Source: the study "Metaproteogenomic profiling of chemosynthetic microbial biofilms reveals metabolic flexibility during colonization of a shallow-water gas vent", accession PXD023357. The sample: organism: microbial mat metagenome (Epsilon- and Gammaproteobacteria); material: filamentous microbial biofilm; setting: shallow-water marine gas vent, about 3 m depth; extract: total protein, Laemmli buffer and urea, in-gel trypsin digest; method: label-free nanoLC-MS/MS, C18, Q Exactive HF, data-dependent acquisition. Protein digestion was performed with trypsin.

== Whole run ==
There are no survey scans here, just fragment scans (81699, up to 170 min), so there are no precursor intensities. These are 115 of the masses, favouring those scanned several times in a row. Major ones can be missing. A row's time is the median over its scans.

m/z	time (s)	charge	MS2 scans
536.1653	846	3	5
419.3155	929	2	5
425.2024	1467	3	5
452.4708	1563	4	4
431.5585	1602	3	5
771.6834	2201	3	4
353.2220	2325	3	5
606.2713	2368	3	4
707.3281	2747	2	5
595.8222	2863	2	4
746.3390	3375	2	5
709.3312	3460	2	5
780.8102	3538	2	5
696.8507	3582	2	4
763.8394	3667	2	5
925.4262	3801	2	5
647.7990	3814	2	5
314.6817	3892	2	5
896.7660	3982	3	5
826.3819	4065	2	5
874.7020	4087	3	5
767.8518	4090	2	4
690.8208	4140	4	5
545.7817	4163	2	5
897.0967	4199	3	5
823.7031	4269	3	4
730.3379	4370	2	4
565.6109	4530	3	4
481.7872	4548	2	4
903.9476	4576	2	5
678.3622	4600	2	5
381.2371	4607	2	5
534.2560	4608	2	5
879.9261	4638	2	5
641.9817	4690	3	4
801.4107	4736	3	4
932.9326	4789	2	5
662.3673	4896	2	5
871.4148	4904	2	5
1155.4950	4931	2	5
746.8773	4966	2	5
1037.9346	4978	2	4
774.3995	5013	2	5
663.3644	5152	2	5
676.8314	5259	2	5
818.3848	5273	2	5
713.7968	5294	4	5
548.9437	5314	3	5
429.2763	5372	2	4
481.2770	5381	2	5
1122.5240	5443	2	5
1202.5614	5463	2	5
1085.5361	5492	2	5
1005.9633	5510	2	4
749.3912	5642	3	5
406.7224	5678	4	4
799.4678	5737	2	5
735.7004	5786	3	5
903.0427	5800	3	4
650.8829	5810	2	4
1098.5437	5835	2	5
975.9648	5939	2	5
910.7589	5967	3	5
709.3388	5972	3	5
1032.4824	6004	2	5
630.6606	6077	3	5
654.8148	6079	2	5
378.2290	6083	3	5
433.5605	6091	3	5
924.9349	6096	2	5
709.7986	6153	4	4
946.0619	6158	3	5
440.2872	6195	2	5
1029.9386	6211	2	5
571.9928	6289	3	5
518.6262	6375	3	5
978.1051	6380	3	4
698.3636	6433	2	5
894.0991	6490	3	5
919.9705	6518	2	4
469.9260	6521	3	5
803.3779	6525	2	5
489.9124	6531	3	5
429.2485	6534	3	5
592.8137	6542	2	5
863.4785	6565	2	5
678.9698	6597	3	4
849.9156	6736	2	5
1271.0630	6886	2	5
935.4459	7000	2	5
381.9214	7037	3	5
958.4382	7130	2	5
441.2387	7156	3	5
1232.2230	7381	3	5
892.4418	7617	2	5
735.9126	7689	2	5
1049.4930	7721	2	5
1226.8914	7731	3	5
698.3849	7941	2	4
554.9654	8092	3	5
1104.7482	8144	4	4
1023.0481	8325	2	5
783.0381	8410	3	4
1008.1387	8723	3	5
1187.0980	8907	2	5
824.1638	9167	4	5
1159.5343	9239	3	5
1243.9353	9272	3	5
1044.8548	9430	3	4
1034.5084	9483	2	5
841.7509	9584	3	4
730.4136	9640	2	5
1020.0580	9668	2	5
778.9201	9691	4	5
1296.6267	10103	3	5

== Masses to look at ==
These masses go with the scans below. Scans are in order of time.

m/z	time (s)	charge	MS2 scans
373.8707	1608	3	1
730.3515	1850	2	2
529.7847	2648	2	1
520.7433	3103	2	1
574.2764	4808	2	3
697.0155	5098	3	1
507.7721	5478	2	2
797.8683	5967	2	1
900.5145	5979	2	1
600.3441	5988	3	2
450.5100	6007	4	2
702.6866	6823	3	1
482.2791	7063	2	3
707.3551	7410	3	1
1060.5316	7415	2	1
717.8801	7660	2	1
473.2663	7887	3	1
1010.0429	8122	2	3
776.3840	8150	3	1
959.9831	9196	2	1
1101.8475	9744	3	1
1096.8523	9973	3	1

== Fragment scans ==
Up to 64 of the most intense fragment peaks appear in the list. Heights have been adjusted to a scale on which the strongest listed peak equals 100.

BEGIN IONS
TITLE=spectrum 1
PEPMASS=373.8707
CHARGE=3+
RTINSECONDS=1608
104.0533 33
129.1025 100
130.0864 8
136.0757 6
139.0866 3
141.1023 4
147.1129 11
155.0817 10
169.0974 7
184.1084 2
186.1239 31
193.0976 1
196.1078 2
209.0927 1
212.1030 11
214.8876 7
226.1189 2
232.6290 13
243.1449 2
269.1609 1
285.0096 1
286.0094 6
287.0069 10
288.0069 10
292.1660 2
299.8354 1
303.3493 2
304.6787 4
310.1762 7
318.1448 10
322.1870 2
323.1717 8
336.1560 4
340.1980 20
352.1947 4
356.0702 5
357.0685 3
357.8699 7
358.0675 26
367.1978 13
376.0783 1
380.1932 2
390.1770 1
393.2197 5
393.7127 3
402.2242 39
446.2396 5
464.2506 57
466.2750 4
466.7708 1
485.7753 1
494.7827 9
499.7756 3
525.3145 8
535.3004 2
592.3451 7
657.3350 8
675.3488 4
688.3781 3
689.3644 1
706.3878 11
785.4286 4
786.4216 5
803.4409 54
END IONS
Rank 1: MGKPNKPGYK
Conf.: 0.99
Other candidates: none
Assignments:
- y1, 147.1129
- y2, 310.1762
- y3, 367.1978
- y4, 464.2506
- y4^2, 232.6290
- y5, 592.3451
- y6, 706.3878
- y7, 803.4409
- y7^2, 402.2242
- y8^2, 466.2750
- y9^2, 494.7827
- y1-H2O, 129.1025
- y1-NH3, 130.0864
- y2-H2O, 292.1660
- y4-H2O, 446.2396
- y6-NH3, 689.3644
- y7-NH3, 786.4216
- y7-NH3^2, 393.7127
- int PG, 155.0817
- int PN-CO, 184.1084
- int GK, 186.1239
- int PN, 212.1030
- int NK, 243.1449
- int PGY, 318.1448
- int KPN, 340.1980
- int PNKPGY, 657.3350
- immonium M, 104.0533
- immonium Y, 136.0757

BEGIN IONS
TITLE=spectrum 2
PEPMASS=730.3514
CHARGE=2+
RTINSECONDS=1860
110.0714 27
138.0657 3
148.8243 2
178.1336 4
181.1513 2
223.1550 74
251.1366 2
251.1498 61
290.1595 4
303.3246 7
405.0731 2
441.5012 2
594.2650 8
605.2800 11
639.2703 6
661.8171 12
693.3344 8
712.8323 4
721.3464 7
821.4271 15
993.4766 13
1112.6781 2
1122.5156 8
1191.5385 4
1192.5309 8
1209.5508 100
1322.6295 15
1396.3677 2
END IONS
Rank 1: HISEGDKVTC[Carbamidomethyl]TGR
Conf.: 0.99
Other candidates: none
Assignments:
- y5, 594.2650
- y6, 693.3344
- y7, 821.4271
- y9, 993.4766
- y10, 1122.5156
- y11, 1209.5508
- y11^2, 605.2800
- y12, 1322.6295
- y12^2, 661.8171
- b2, 251.1498
- b6, 639.2703
- y11-H2O, 1191.5385
- y11-NH3, 1192.5309
- a2, 223.1550
- precursor-H2O^2, 721.3464
- immonium H, 110.0714

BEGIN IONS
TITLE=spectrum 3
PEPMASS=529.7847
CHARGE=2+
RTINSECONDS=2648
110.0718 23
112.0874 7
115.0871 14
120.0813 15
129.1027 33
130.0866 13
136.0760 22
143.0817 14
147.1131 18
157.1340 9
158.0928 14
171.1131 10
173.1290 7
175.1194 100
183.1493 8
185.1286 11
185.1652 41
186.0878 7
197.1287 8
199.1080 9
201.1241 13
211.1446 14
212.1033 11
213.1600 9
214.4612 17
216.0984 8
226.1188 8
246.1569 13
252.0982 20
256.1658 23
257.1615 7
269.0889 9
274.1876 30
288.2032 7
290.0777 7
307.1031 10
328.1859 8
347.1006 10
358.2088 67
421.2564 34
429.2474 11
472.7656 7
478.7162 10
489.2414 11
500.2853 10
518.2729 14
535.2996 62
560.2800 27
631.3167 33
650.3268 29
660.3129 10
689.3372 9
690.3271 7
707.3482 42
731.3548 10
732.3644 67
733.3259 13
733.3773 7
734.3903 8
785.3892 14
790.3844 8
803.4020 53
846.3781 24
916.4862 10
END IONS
Rank 1: AALATAEQQR
Conf.: 0.90
Other candidates: none
Assignments:
- y1, 175.1194
- y4, 560.2800
- y5, 631.3167
- y6, 732.3644
- y7, 803.4020
- y8, 916.4862
- b2, 143.0817
- b3, 256.1658
- y1-NH3, 158.0928
- y7-H2O, 785.3892
- a2, 115.0871
- immonium R-NH3, 112.0874
Probably co-isolated: VLDAC[Carbamidomethyl]AAPGGK (2+), giving y1 147.1131, b2 213.1600, b3 328.1859, y4 358.2088, y5 429.2474, y6 500.2853, y7 660.3129, y8 731.3548, y9 846.3781

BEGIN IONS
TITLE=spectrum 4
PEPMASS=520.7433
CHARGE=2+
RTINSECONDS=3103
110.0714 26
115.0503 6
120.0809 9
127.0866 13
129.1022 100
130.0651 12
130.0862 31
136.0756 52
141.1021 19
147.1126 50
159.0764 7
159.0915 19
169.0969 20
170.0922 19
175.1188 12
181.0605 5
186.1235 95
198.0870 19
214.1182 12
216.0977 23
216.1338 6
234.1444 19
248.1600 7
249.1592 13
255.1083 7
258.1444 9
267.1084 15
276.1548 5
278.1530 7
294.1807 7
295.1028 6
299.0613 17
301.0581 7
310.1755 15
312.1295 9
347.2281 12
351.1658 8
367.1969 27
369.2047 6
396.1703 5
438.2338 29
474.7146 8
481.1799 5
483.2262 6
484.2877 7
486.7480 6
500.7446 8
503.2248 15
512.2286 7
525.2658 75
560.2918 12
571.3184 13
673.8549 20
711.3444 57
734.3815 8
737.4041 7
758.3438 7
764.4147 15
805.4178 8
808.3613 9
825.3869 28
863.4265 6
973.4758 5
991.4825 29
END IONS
Rank 1: GGTNWSAGYK
Conf.: 0.99
Other candidates: none
Assignments:
- y1, 147.1126
- y2, 310.1755
- y3, 367.1969
- y4, 438.2338
- y5, 525.2658
- y6, 711.3444
- y7, 825.3869
- b2, 115.0503
- b3, 216.0977
- y1-H2O, 129.1022
- y1-NH3, 130.0862
- y7-NH3, 808.3613
- y9-H2O^2, 483.2262
- b3-H2O, 198.0870
- b4-H2O, 312.1295
- precursor-NH3^2, 512.2286
- int GT, 159.0764
- immonium Y, 136.0756
- immonium W, 159.0915

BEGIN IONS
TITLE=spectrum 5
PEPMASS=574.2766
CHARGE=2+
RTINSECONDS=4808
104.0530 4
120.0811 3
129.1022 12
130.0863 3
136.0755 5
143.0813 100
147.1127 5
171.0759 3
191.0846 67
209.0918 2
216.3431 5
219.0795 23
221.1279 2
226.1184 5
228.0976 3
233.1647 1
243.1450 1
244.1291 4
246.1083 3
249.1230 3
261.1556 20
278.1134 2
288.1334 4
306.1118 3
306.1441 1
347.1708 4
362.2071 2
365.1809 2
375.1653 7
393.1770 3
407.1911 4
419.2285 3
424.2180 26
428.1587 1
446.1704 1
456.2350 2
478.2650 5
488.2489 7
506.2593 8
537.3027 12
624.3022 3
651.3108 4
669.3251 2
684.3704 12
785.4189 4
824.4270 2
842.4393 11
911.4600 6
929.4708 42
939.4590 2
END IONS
Rank 1: SMSGTFLYNK
Conf.: 0.99
Other candidates: none
Assignments:
- y1, 147.1127
- y2, 261.1556
- y3, 424.2180
- y4, 537.3027
- y5, 684.3704
- y6, 785.4189
- y7, 842.4393
- y8, 929.4708
- b2, 219.0795
- b3, 306.1118
- y1-H2O, 129.1022
- y1-NH3, 130.0863
- y2-H2O, 243.1450
- y2-NH3, 244.1291
- y3-NH3, 407.1911
- y7-H2O, 824.4270
- y8-H2O, 911.4600
- y8-H2O^2, 456.2350
- b5-H2O, 446.1704
- a2, 191.0846
- a3, 278.1134
- int TF-CO, 221.1279
- int SGT-H2O, 228.0976
- int SGT, 246.1083
- int TF, 249.1230
- int GTF-H2O, 288.1334
- int GTF, 306.1441
- int TFL, 362.2071
- int SGTF, 393.1770
- int GTFL, 419.2285
- immonium M, 104.0530
- immonium F, 120.0811
- immonium Y, 136.0755

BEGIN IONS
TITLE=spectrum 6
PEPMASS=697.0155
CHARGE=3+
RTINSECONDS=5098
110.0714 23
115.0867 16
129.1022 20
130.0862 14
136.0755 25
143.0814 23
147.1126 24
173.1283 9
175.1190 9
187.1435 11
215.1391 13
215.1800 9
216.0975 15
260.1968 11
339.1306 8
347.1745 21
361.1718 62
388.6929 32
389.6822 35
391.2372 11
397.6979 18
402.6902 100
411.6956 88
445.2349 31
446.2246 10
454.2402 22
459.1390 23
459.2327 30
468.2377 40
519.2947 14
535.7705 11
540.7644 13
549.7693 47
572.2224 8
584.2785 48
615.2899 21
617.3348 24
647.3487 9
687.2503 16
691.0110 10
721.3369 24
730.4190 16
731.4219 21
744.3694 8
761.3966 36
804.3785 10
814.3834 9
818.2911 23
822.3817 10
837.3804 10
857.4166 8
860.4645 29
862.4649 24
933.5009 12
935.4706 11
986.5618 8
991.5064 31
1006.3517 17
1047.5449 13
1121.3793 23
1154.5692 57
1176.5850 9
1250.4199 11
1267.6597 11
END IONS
Rank 1: unassigned

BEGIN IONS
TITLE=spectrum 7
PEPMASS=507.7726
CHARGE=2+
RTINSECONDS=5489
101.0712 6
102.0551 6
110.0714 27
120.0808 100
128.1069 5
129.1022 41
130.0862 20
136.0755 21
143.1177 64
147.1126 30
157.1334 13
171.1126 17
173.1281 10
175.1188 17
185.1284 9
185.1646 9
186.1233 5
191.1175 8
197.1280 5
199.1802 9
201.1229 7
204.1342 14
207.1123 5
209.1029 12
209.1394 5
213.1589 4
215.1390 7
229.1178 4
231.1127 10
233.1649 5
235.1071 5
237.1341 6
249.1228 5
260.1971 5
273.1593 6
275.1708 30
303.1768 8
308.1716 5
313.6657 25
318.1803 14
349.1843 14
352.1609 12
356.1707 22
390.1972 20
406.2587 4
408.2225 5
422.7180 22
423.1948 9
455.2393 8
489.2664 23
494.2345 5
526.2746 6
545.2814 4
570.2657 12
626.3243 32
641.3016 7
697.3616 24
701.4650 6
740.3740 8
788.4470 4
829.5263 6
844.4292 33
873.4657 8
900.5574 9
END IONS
Rank 1: GIFAHVDAGK
Conf.: 0.99
Other candidates: none
Assignments:
- y1, 147.1126
- y2, 204.1342
- y3, 275.1708
- y4, 390.1972
- y5, 489.2664
- y6, 626.3243
- y6^2, 313.6657
- y7, 697.3616
- y7^2, 349.1843
- y8, 844.4292
- y8^2, 422.7180
- b2, 171.1126
- b3, 318.1803
- b5, 526.2746
- b7, 740.3740
- y1-H2O, 129.1022
- y1-NH3, 130.0862
- y2-H2O, 186.1233
- a2, 143.1177
- int AH, 209.1029
- int HV-CO, 209.1394
- int HV, 237.1341
- int AHV, 308.1716
- int HVD, 352.1609
- int FAH, 356.1707
- int AHVD, 423.1948
- int FAHV, 455.2393
- immonium H, 110.0714
- immonium F, 120.0808

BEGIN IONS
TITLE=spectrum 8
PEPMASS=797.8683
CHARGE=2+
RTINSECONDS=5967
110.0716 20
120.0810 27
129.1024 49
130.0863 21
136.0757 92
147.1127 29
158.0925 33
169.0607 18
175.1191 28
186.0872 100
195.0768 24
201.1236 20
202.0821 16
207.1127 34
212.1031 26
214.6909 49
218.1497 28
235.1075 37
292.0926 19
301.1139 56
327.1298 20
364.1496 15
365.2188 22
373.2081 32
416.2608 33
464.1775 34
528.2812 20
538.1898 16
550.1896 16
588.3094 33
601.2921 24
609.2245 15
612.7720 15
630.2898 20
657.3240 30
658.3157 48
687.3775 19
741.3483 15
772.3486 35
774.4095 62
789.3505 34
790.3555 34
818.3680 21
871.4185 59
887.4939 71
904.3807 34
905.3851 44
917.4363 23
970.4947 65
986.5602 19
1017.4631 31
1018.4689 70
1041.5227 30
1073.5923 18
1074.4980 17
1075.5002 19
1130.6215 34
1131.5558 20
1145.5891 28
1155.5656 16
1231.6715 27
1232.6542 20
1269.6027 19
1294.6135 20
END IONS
Rank 1: NADYIIDMGPEGGNK selected as M+1
Conf.: 0.99
Other candidates: none
Assignments:
- y1, 147.1127
- y6, 601.2921
- y7, 658.3157
- y8, 789.3505
- y9, 904.3807
- y10, 1017.4631
- b2, 186.0872
- b3, 301.1139
- b4, 464.1775
- y1-H2O, 129.1024
- y1-NH3, 130.0863
- b2-NH3, 169.0607
- a2, 158.0925
- immonium Y, 136.0757
- y8 13C, 790.3555
- y9 13C, 905.3851
- y10 13C, 1018.4689

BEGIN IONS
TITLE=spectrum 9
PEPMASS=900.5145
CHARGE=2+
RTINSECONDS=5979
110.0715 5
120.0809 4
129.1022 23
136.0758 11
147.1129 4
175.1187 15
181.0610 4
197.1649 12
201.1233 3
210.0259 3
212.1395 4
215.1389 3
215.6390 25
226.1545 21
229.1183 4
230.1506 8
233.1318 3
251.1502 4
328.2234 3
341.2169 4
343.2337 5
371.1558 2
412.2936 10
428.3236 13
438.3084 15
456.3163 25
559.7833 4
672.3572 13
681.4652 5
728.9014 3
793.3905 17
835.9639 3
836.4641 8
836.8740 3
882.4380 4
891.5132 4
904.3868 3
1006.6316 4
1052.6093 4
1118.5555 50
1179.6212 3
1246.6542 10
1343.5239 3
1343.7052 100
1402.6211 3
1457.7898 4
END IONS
Rank 1: KTLLPKPIDQFASANR selected as M+1
Conf.: 0.99
Other candidates: none
Assignments:
- y1, 175.1187
- y7, 793.3905
- y10, 1118.5555
- y10^2, 559.7833
- y11, 1246.6542
- y12, 1343.7052
- y12^2, 672.3572
- y13^2, 728.9014
- y15^2, 835.9639
- b2, 230.1506
- b3, 343.2337
- b4, 456.3163
- b6, 681.4652
- b9, 1006.6316
- b2-H2O, 212.1395
- b4-H2O, 438.3084
- a4, 428.3236
- int ID-CO, 201.1233
- int TL, 215.1389
- int PK, 226.1545
- int ID, 229.1183
- int TLL, 328.2234
- immonium F, 120.0809
- y15^2 13C, 836.4641

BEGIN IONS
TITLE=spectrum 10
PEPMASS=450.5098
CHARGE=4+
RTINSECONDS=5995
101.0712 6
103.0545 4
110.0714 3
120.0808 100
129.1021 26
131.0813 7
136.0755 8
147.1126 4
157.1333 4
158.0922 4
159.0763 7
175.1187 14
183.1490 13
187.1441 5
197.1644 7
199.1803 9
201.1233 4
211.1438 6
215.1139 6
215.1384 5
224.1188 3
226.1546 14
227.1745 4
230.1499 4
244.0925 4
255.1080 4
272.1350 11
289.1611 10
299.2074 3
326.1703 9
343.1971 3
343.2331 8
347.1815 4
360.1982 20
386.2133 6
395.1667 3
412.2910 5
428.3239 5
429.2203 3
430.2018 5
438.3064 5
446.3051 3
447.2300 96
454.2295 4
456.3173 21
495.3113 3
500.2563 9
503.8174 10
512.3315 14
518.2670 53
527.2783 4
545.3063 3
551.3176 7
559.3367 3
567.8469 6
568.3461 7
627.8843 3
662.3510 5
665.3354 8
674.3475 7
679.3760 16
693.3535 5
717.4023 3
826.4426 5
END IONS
Rank 1: KTLLPKPIDQFASANR
Conf.: 0.99
Other candidates: none
Assignments:
- y1, 175.1187
- y2, 289.1611
- y3, 360.1982
- y4, 447.2300
- y4^2, 224.1188
- y5, 518.2670
- y6, 665.3354
- b2, 230.1499
- b3, 343.2331
- b4, 456.3173
- b8^2, 446.3051
- b9^2, 503.8174
- b10^2, 567.8469
- y1-NH3, 158.0922
- y2-NH3, 272.1350
- y4-H2O, 429.2203
- y4-NH3, 430.2018
- y4-H2O^2, 215.1139
- y5-H2O, 500.2563
- b4-H2O, 438.3064
- b10-NH3^2, 559.3367
- a4, 428.3239
- int AS-CO, 131.0813
- int AS, 159.0763
- int LP-CO, 183.1490
- int TL-CO, 187.1441
- int LL-CO, 199.1803
- int LP, 211.1438
- int TL, 215.1384
- int PK, 226.1546
- int LL, 227.1745
- int DQ, 244.0925
- int PID, 326.1703
- int PIDQ, 454.2295
- int PKPID, 551.3176
- int PKPIDQ, 679.3760
- immonium Q, 101.0712
- immonium F, 120.0808
- b10^2 13C, 568.3461

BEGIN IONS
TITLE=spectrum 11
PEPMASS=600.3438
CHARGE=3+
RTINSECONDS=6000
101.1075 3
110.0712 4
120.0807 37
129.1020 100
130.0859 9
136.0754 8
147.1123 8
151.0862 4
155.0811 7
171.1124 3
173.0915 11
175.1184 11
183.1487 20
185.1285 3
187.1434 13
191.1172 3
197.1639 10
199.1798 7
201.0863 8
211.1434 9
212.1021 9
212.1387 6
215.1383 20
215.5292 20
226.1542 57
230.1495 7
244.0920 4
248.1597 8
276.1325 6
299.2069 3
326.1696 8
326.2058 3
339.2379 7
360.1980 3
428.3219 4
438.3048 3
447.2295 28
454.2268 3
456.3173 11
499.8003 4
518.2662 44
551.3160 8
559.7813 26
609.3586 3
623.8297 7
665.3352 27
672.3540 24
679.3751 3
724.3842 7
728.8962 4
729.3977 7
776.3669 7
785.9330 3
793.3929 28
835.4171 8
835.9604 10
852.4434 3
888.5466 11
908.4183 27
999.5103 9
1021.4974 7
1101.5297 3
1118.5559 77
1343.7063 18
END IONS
Same neutral mass as scan 10, at another charge and at about the same time. The peaks in common include that scan's b2, b4, y1, y3, y4, y5 and y6.
Rank 1: KTLLPKPIDQFASANR
Conf.: 0.99
Other candidates: none
Assignments:
- y1, 175.1184
- y3, 360.1980
- y4, 447.2295
- y5, 518.2662
- y6, 665.3352
- y7, 793.3929
- y8, 908.4183
- y9, 1021.4974
- y10, 1118.5559
- y10^2, 559.7813
- y11^2, 623.8297
- y12, 1343.7063
- y12^2, 672.3540
- y13^2, 728.8962
- y15^2, 835.9604
- b2, 230.1495
- b4, 456.3173
- y7-NH3, 776.3669
- y10-NH3, 1101.5297
- b2-H2O, 212.1387
- b3-NH3, 326.2058
- b4-H2O, 438.3048
- a1, 101.1075
- a4, 428.3219
- int LP-CO, 183.1487
- int TL-CO, 187.1434
- int LP, 211.1434
- int TL, 215.1383
- int PK, 226.1542
- int DQ, 244.0920
- int QF, 276.1325
- int PID, 326.1696
- int LPK, 339.2379
- int PIDQ, 454.2268
- int PKPID, 551.3160
- int PKPIDQ, 679.3751
- immonium F, 120.0807

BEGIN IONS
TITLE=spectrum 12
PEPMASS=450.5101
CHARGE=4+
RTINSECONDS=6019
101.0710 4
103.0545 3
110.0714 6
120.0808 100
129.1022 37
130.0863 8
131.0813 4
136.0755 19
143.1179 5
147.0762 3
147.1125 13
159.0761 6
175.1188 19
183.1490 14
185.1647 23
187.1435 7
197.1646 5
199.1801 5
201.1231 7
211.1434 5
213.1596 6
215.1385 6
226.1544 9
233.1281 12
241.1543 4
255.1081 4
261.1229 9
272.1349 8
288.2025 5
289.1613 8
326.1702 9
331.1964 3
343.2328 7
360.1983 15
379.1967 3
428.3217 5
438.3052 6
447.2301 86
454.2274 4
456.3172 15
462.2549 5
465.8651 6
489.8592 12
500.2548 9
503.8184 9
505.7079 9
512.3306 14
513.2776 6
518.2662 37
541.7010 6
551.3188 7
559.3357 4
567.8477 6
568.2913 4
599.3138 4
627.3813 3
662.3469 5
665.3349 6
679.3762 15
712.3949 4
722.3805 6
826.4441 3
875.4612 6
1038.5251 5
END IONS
Same precursor as scan 10 and at about the same time. Shared peaks include scan 10's b9^2, b10^2, y1, y2, y3, y4, y5 and y6.
Rank 1: KTLLPKPIDQFASANR
Conf.: 0.99
Other candidates: none
Assignments:
- y1, 175.1188
- y2, 289.1613
- y3, 360.1983
- y4, 447.2301
- y5, 518.2662
- y6, 665.3349
- b3, 343.2328
- b4, 456.3172
- b9^2, 503.8184
- b10^2, 567.8477
- y2-NH3, 272.1349
- y5-H2O, 500.2548
- b4-H2O, 438.3052
- b10-NH3^2, 559.3357
- a4, 428.3217
- int AS-CO, 131.0813
- int AS, 159.0761
- int LP-CO, 183.1490
- int TL-CO, 187.1435
- int LP, 211.1434
- int TL, 215.1385
- int PK, 226.1544
- int PID, 326.1702
- int PIDQ, 454.2274
- int PKPID, 551.3188
- int PKPIDQ, 679.3762
- immonium Q, 101.0710
- immonium F, 120.0808

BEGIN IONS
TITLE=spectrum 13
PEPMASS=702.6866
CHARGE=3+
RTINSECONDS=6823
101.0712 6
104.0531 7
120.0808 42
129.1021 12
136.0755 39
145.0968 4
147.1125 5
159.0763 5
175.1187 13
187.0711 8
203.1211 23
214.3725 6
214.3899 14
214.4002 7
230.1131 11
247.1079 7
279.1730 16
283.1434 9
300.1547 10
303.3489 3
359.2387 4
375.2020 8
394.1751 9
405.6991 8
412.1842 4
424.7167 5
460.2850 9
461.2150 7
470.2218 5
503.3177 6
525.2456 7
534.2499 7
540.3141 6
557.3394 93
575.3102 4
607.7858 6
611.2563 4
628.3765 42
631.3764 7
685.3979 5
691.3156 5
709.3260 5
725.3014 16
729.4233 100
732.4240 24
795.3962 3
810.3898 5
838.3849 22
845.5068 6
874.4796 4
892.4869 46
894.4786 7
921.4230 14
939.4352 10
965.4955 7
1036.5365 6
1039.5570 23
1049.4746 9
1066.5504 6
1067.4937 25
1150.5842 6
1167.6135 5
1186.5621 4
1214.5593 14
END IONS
Rank 1: MVQDHNITQFYTAPTAIR
Conf.: 0.99
Other candidates: none
Assignments:
- y1, 175.1187
- y3, 359.2387
- y4, 460.2850
- y5, 557.3394
- y5^2, 279.1730
- y6, 628.3765
- y7, 729.4233
- y8, 892.4869
- y9, 1039.5570
- y10, 1167.6135
- b5, 611.2563
- b6, 725.3014
- b7, 838.3849
- b8, 939.4352
- b8^2, 470.2218
- b9, 1067.4937
- b9^2, 534.2499
- b10, 1214.5593
- b10^2, 607.7858
- y5-NH3, 540.3141
- y8-H2O, 874.4796
- y10-NH3, 1150.5842
- y10-H2O^2, 575.3102
- b8-H2O, 921.4230
- b8-H2O^2, 461.2150
- b9-H2O, 1049.4746
- b9-H2O^2, 525.2456
- a2, 203.1211
- a7, 810.3898
- a10, 1186.5621
- int TQ, 230.1131
- int FYT-H2O, 394.1751
- int FYT, 412.1842
- immonium Q, 101.0712
- immonium M, 104.0531
- immonium F, 120.0808
- immonium Y, 136.0755

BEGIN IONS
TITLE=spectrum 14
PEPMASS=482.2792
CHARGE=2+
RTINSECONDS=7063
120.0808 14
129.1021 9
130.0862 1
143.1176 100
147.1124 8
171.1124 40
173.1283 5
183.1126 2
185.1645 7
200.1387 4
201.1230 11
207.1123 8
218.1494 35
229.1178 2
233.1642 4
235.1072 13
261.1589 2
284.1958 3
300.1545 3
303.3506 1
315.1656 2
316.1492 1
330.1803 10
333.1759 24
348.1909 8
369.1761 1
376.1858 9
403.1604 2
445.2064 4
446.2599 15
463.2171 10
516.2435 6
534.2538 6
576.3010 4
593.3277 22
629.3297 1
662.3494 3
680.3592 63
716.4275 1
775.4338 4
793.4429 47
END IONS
Rank 1: AVISFIDAK
Conf.: 0.99
Other candidates: none
Assignments:
- y1, 147.1124
- y2, 218.1494
- y3, 333.1759
- y4, 446.2599
- y5, 593.3277
- y6, 680.3592
- y7, 793.4429
- b2, 171.1124
- b3, 284.1958
- y1-H2O, 129.1021
- y1-NH3, 130.0862
- y2-H2O, 200.1387
- y2-NH3, 201.1230
- y3-H2O, 315.1656
- y3-NH3, 316.1492
- y5-NH3, 576.3010
- y6-H2O, 662.3494
- y7-H2O, 775.4338
- a2, 143.1176
- int SF-CO, 207.1123
- int ID, 229.1178
- int FI-CO, 233.1642
- int SF, 235.1072
- int FI, 261.1589
- int IDA, 300.1545
- int ISF-H2O, 330.1803
- int ISF, 348.1909
- int FID, 376.1858
- int SFID, 463.2171
- immonium F, 120.0808

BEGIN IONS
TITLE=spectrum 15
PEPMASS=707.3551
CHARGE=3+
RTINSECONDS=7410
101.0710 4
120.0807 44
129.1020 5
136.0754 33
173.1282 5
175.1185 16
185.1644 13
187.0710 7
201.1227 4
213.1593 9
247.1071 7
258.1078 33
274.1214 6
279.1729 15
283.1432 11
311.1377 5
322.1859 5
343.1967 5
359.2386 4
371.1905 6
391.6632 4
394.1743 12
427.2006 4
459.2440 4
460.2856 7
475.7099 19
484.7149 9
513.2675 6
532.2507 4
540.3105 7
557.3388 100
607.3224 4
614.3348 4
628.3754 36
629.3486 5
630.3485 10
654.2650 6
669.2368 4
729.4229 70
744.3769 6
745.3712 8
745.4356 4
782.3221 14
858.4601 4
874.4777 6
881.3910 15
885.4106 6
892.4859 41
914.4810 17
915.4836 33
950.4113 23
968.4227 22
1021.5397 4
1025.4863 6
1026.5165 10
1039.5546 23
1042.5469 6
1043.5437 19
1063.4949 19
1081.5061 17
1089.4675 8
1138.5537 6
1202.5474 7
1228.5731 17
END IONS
Rank 1: no peptide assigned

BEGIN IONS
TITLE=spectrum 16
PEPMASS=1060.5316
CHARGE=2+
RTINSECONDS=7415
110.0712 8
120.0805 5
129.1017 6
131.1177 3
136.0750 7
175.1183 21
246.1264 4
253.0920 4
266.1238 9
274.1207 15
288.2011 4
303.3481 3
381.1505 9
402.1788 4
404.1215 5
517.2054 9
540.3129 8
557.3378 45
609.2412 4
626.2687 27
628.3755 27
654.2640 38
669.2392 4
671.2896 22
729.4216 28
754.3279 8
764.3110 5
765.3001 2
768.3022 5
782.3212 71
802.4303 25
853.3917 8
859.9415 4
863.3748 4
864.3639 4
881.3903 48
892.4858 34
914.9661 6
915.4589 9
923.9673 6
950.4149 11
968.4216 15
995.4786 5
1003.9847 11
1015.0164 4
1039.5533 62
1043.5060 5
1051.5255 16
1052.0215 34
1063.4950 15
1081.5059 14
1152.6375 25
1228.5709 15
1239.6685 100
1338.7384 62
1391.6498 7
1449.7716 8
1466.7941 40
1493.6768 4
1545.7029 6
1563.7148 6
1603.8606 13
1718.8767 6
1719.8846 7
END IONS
Rank 1: no peptide assigned

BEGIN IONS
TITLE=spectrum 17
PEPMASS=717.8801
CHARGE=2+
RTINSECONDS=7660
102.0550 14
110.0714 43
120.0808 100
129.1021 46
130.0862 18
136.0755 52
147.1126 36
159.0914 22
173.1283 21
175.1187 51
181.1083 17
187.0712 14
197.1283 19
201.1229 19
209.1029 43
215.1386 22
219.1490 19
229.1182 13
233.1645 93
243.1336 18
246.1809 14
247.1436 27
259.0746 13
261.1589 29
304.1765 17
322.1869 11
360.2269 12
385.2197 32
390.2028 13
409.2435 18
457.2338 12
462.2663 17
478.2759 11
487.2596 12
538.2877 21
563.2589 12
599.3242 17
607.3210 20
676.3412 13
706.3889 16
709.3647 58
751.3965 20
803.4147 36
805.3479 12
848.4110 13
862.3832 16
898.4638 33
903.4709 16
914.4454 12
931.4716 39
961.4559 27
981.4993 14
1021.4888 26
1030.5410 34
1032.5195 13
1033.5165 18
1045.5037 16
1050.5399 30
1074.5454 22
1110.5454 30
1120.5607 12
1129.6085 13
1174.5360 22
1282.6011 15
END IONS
Rank 1: RLDFLMQELNR
Conf.: 0.90
Other candidates: none
Assignments:
- y1, 175.1187
- y7, 903.4709
- y8, 1050.5399
- b3, 385.2197
- b8, 1033.5165
- precursor-NH3^2, 709.3647
- immonium E, 102.0550
- immonium F, 120.0808

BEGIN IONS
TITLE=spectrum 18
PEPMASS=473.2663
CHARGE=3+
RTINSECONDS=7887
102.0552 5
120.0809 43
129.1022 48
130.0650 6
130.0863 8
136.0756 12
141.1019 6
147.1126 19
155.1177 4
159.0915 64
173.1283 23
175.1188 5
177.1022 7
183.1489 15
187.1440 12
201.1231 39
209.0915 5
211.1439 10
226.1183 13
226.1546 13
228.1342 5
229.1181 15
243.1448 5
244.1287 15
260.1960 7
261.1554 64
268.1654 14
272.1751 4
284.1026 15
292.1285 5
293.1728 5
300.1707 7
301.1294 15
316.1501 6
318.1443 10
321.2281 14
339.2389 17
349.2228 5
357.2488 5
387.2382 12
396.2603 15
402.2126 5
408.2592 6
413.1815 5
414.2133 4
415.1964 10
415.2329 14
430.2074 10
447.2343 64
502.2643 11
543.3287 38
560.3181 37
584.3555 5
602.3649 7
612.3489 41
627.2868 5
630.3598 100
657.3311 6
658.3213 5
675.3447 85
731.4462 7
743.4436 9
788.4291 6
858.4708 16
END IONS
Rank 1: KPIGFSIDLWNK
Conf.: 0.99
Other candidates: none
Assignments:
- y1, 147.1126
- y2, 261.1554
- y3, 447.2343
- y4, 560.3181
- y5, 675.3447
- y6, 788.4291
- b2, 226.1546
- b3, 339.2389
- b4, 396.2603
- b5, 543.3287
- b6, 630.3598
- b7, 743.4436
- b8, 858.4708
- y1-H2O, 129.1022
- y1-NH3, 130.0863
- y2-H2O, 243.1448
- y2-NH3, 244.1287
- y3-NH3, 430.2074
- y5-H2O, 657.3311
- y5-NH3, 658.3213
- b3-H2O, 321.2281
- b6-H2O, 612.3489
- a6, 602.3649
- int SI-CO, 173.1283
- int PI-CO, 183.1489
- int SI, 201.1231
- int PI, 211.1439
- int ID, 229.1181
- int PIG, 268.1654
- int LW-CO, 272.1751
- int GFS, 292.1285
- int LW, 300.1707
- int WN, 301.1294
- int SID, 316.1501
- int LWN, 414.2133
- int DLW, 415.1964
- int PIGF, 415.2329
- int PIGFS, 502.2643
- immonium F, 120.0809
- immonium W, 159.0915

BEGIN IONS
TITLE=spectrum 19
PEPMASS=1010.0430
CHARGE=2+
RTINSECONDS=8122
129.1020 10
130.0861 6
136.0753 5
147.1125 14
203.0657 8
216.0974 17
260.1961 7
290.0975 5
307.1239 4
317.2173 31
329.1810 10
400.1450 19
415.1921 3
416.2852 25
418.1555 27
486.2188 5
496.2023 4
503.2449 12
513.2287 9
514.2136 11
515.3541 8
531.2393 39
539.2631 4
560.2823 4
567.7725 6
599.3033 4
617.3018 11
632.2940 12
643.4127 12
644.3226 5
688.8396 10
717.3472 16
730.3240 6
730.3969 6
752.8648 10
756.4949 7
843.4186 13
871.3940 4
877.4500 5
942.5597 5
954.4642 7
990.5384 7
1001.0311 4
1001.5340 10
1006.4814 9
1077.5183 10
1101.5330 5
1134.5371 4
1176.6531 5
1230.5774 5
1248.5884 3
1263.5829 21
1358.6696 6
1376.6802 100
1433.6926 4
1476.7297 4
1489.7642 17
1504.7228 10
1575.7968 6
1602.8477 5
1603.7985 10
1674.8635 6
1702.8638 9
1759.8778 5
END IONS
Rank 1: REEVSEIYAGEIGAVVGLK
Conf.: 0.99
Other candidates: none
Assignments:
- y1, 147.1125
- y2, 260.1961
- y3, 317.2173
- y4, 416.2852
- y5, 515.3541
- y7, 643.4127
- y8, 756.4949
- y10, 942.5597
- y12, 1176.6531
- b3, 415.1921
- b7, 843.4186
- b8, 1006.4814
- b9, 1077.5183
- b9^2, 539.2631
- b10, 1134.5371
- b10^2, 567.7725
- b11, 1263.5829
- b11^2, 632.2940
- b12^2, 688.8396
- b13, 1433.6926
- b13^2, 717.3472
- b14, 1504.7228
- b14^2, 752.8648
- b15, 1603.7985
- b16, 1702.8638
- b17, 1759.8778
- y1-H2O, 129.1020
- y1-NH3, 130.0861
- a14, 1476.7297
- a15, 1575.7968
- a16, 1674.8635
- precursor-H2O^2, 1001.0311
- precursor-NH3^2, 1001.5340
- immonium Y, 136.0753

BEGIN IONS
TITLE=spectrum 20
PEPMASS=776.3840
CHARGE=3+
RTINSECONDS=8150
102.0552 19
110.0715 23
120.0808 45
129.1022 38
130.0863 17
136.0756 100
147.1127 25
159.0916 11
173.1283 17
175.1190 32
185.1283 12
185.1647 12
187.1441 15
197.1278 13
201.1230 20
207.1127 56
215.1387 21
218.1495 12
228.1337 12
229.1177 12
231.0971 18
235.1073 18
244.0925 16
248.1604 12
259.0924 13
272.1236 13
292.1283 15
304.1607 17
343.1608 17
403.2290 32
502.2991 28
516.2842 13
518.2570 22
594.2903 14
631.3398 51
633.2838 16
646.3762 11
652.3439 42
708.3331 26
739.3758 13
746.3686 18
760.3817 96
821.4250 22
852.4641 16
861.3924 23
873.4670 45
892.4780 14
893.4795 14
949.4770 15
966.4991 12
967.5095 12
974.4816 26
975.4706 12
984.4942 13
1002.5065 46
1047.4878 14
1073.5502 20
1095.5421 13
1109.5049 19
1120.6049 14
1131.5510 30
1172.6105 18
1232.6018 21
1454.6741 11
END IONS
Rank 1: LGLTMITIC[Carbamidomethyl]NTC[Carbamidomethyl]QLNSQMTK
Conf.: 0.90
Other candidates: none
Assignments:
- y1, 147.1127
- y2, 248.1604
- y5, 594.2903
- y6, 708.3331
- y7, 821.4250
- y8, 949.4770
- y9, 1109.5049
- b5, 516.2842
- y1-H2O, 129.1022
- y1-NH3, 130.0863

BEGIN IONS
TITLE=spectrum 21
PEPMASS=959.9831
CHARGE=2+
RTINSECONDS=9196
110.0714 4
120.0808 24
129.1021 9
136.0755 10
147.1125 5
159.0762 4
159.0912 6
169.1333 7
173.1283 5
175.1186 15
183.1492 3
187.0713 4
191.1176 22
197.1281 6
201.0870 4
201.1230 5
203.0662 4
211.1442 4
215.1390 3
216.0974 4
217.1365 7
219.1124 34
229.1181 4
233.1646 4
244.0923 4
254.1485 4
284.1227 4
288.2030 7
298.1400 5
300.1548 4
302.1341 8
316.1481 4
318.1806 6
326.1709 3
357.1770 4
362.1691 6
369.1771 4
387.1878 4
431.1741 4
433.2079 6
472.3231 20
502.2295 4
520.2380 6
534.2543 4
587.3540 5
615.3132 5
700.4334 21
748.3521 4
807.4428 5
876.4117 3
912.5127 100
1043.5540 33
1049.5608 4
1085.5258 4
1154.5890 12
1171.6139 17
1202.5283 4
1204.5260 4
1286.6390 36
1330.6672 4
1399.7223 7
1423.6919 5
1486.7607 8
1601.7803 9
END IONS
Rank 1: AFVDSLDQMPDLDAILR
Conf.: 0.99
Other candidates: none
Assignments:
- y1, 175.1186
- y2, 288.2030
- y4, 472.3231
- y5, 587.3540
- y6, 700.4334
- y8, 912.5127
- y9, 1043.5540
- y10, 1171.6139
- y11, 1286.6390
- y12, 1399.7223
- y13, 1486.7607
- y14, 1601.7803
- b2, 219.1124
- b3, 318.1806
- b4, 433.2079
- b5, 520.2380
- b7, 748.3521
- b8, 876.4117
- y10-NH3, 1154.5890
- b5-H2O, 502.2295
- b6-H2O, 615.3132
- a2, 191.1176
- int DA-CO, 159.0762
- int SL-CO, 173.1283
- int DA, 187.0713
- int SL, 201.1230
- int DS, 203.0662
- int DQ-CO, 216.0974
- int LD, 229.1181
- int DQ, 244.0923
- int VDS-H2O, 284.1227
- int DSL-H2O, 298.1400
- int LDA, 300.1548
- int VDS, 302.1341
- int DSL, 316.1481
- int PDL, 326.1709
- int LDQ, 357.1770
- int FVD, 362.1691
- int DSLD, 431.1741
- immonium F, 120.0808

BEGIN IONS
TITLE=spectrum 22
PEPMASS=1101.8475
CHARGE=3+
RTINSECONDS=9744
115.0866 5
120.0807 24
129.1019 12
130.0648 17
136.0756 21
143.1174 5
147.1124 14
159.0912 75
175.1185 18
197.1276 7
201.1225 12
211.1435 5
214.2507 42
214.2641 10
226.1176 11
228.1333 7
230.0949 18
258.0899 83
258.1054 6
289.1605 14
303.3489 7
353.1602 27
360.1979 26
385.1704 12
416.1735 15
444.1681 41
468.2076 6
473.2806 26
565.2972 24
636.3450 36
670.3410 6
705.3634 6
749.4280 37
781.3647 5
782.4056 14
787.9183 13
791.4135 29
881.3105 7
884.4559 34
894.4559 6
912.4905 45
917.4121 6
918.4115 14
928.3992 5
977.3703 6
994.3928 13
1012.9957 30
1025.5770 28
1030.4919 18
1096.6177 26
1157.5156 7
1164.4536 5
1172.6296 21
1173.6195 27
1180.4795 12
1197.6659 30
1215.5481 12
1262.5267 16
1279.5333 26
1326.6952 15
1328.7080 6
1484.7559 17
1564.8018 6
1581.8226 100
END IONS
Rank 1: MSNSAGM[Oxidation]ADLWVPC[Carbamidomethyl]WPGTETALYLYLANR
Conf.: 0.75
Other candidates: M[Oxidation]SNSAGMADLWVPC[Carbamidomethyl]WPGTETALYLYLANR, 0.25
These differ only in where the modification sits.
Assignments (first sequence):
- y1, 175.1185
- y2, 289.1605
- y3, 360.1979
- y4, 473.2806
- y5, 636.3450
- y6, 749.4280
- y7, 912.4905
- y8, 1025.5770
- y9, 1096.6177
- y10, 1197.6659
- y11, 1326.6952
- y13, 1484.7559
- y14, 1581.8226
- y14^2, 791.4135
- y15^2, 884.4559
- y17^2, 1012.9957
- b9, 881.3105
- b10, 994.3928
- b11, 1180.4795
- b12, 1279.5333
- y14-NH3, 1564.8018
- y14-H2O^2, 782.4056
- b10-NH3, 977.3703
- b12-CH4SO, 1215.5481
- b12-NH3, 1262.5267
- int VP, 197.1276
- int PC[Carbamidomethyl]-CO, 230.0949
- int PC[Carbamidomethyl], 258.0899
- int PGTE, 385.1704
- int PC[Carbamidomethyl]W, 444.1681
- immonium Y, 136.0756
- immonium W, 159.0912

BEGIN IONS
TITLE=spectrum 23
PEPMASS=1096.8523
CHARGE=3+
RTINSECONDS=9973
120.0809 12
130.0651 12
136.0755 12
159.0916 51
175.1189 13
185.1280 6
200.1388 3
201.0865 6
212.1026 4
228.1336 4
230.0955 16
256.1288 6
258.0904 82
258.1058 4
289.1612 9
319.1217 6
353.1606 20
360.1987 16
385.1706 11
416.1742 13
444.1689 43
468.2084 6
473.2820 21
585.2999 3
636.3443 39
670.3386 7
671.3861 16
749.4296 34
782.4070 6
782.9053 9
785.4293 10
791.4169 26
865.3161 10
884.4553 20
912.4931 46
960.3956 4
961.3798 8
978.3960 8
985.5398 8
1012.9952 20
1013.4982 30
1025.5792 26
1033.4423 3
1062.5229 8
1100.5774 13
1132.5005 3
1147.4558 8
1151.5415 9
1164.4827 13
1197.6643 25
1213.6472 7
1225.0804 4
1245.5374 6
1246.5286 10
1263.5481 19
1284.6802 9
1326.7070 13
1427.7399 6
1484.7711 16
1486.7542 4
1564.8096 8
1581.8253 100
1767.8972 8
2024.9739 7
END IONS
Rank 1: MSNSAGMADLWVPC[Carbamidomethyl]WPGTETALYLYLANR selected as M+1
Conf.: 0.99
Other candidates: none
Assignments:
- y1, 175.1189
- y2, 289.1612
- y3, 360.1987
- y4, 473.2820
- y5, 636.3443
- y6, 749.4296
- y7, 912.4931
- y8, 1025.5792
- y10, 1197.6643
- y11, 1326.7070
- y12, 1427.7399
- y13, 1484.7711
- y14, 1581.8253
- y14^2, 791.4169
- y15, 1767.8972
- y15^2, 884.4553
- y17, 2024.9739
- y17^2, 1012.9952
- y18^2, 1062.5229
- b9, 865.3161
- b10, 978.3960
- b11, 1164.4827
- b12, 1263.5481
- y14-NH3, 1564.8096
- y14-H2O^2, 782.4070
- y14-NH3^2, 782.9053
- b10-H2O, 960.3956
- b10-NH3, 961.3798
- b11-NH3, 1147.4558
- b12-H2O, 1245.5374
- b12-NH3, 1246.5286
- int AL, 185.1280
- int PC[Carbamidomethyl]-CO, 230.0955
- int PGT, 256.1288
- int PC[Carbamidomethyl], 258.0904
- int PGTE, 385.1706
- int PC[Carbamidomethyl]W, 444.1689
- immonium Y, 136.0755
- immonium W, 159.0916
- y17^2 13C, 1013.4982

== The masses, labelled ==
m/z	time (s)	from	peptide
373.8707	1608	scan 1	MGKPNKPGYK
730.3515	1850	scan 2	HISEGDKVTC[Carbamidomethyl]TGR
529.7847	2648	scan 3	AALATAEQQR
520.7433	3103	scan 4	GGTNWSAGYK
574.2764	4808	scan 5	SMSGTFLYNK
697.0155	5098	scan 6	no label
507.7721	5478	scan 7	GIFAHVDAGK
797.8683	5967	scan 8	NADYIIDMGPEGGNK selected as M+1
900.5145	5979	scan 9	KTLLPKPIDQFASANR selected as M+1
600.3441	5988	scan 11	KTLLPKPIDQFASANR
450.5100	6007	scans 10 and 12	KTLLPKPIDQFASANR
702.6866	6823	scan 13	MVQDHNITQFYTAPTAIR
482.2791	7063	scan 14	AVISFIDAK
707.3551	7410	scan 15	no label
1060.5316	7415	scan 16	no label
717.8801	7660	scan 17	RLDFLMQELNR
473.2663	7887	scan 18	KPIGFSIDLWNK
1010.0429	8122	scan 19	REEVSEIYAGEIGAVVGLK
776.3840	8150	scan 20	LGLTMITIC[Carbamidomethyl]NTC[Carbamidomethyl]QLNSQMTK
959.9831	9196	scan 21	AFVDSLDQMPDLDAILR
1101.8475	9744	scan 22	MSNSAGM[Oxidation]ADLWVPC[Carbamidomethyl]WPGTETALYLYLANR (site uncertain)
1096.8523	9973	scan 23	MSNSAGMADLWVPC[Carbamidomethyl]WPGTETALYLYLANR selected as M+1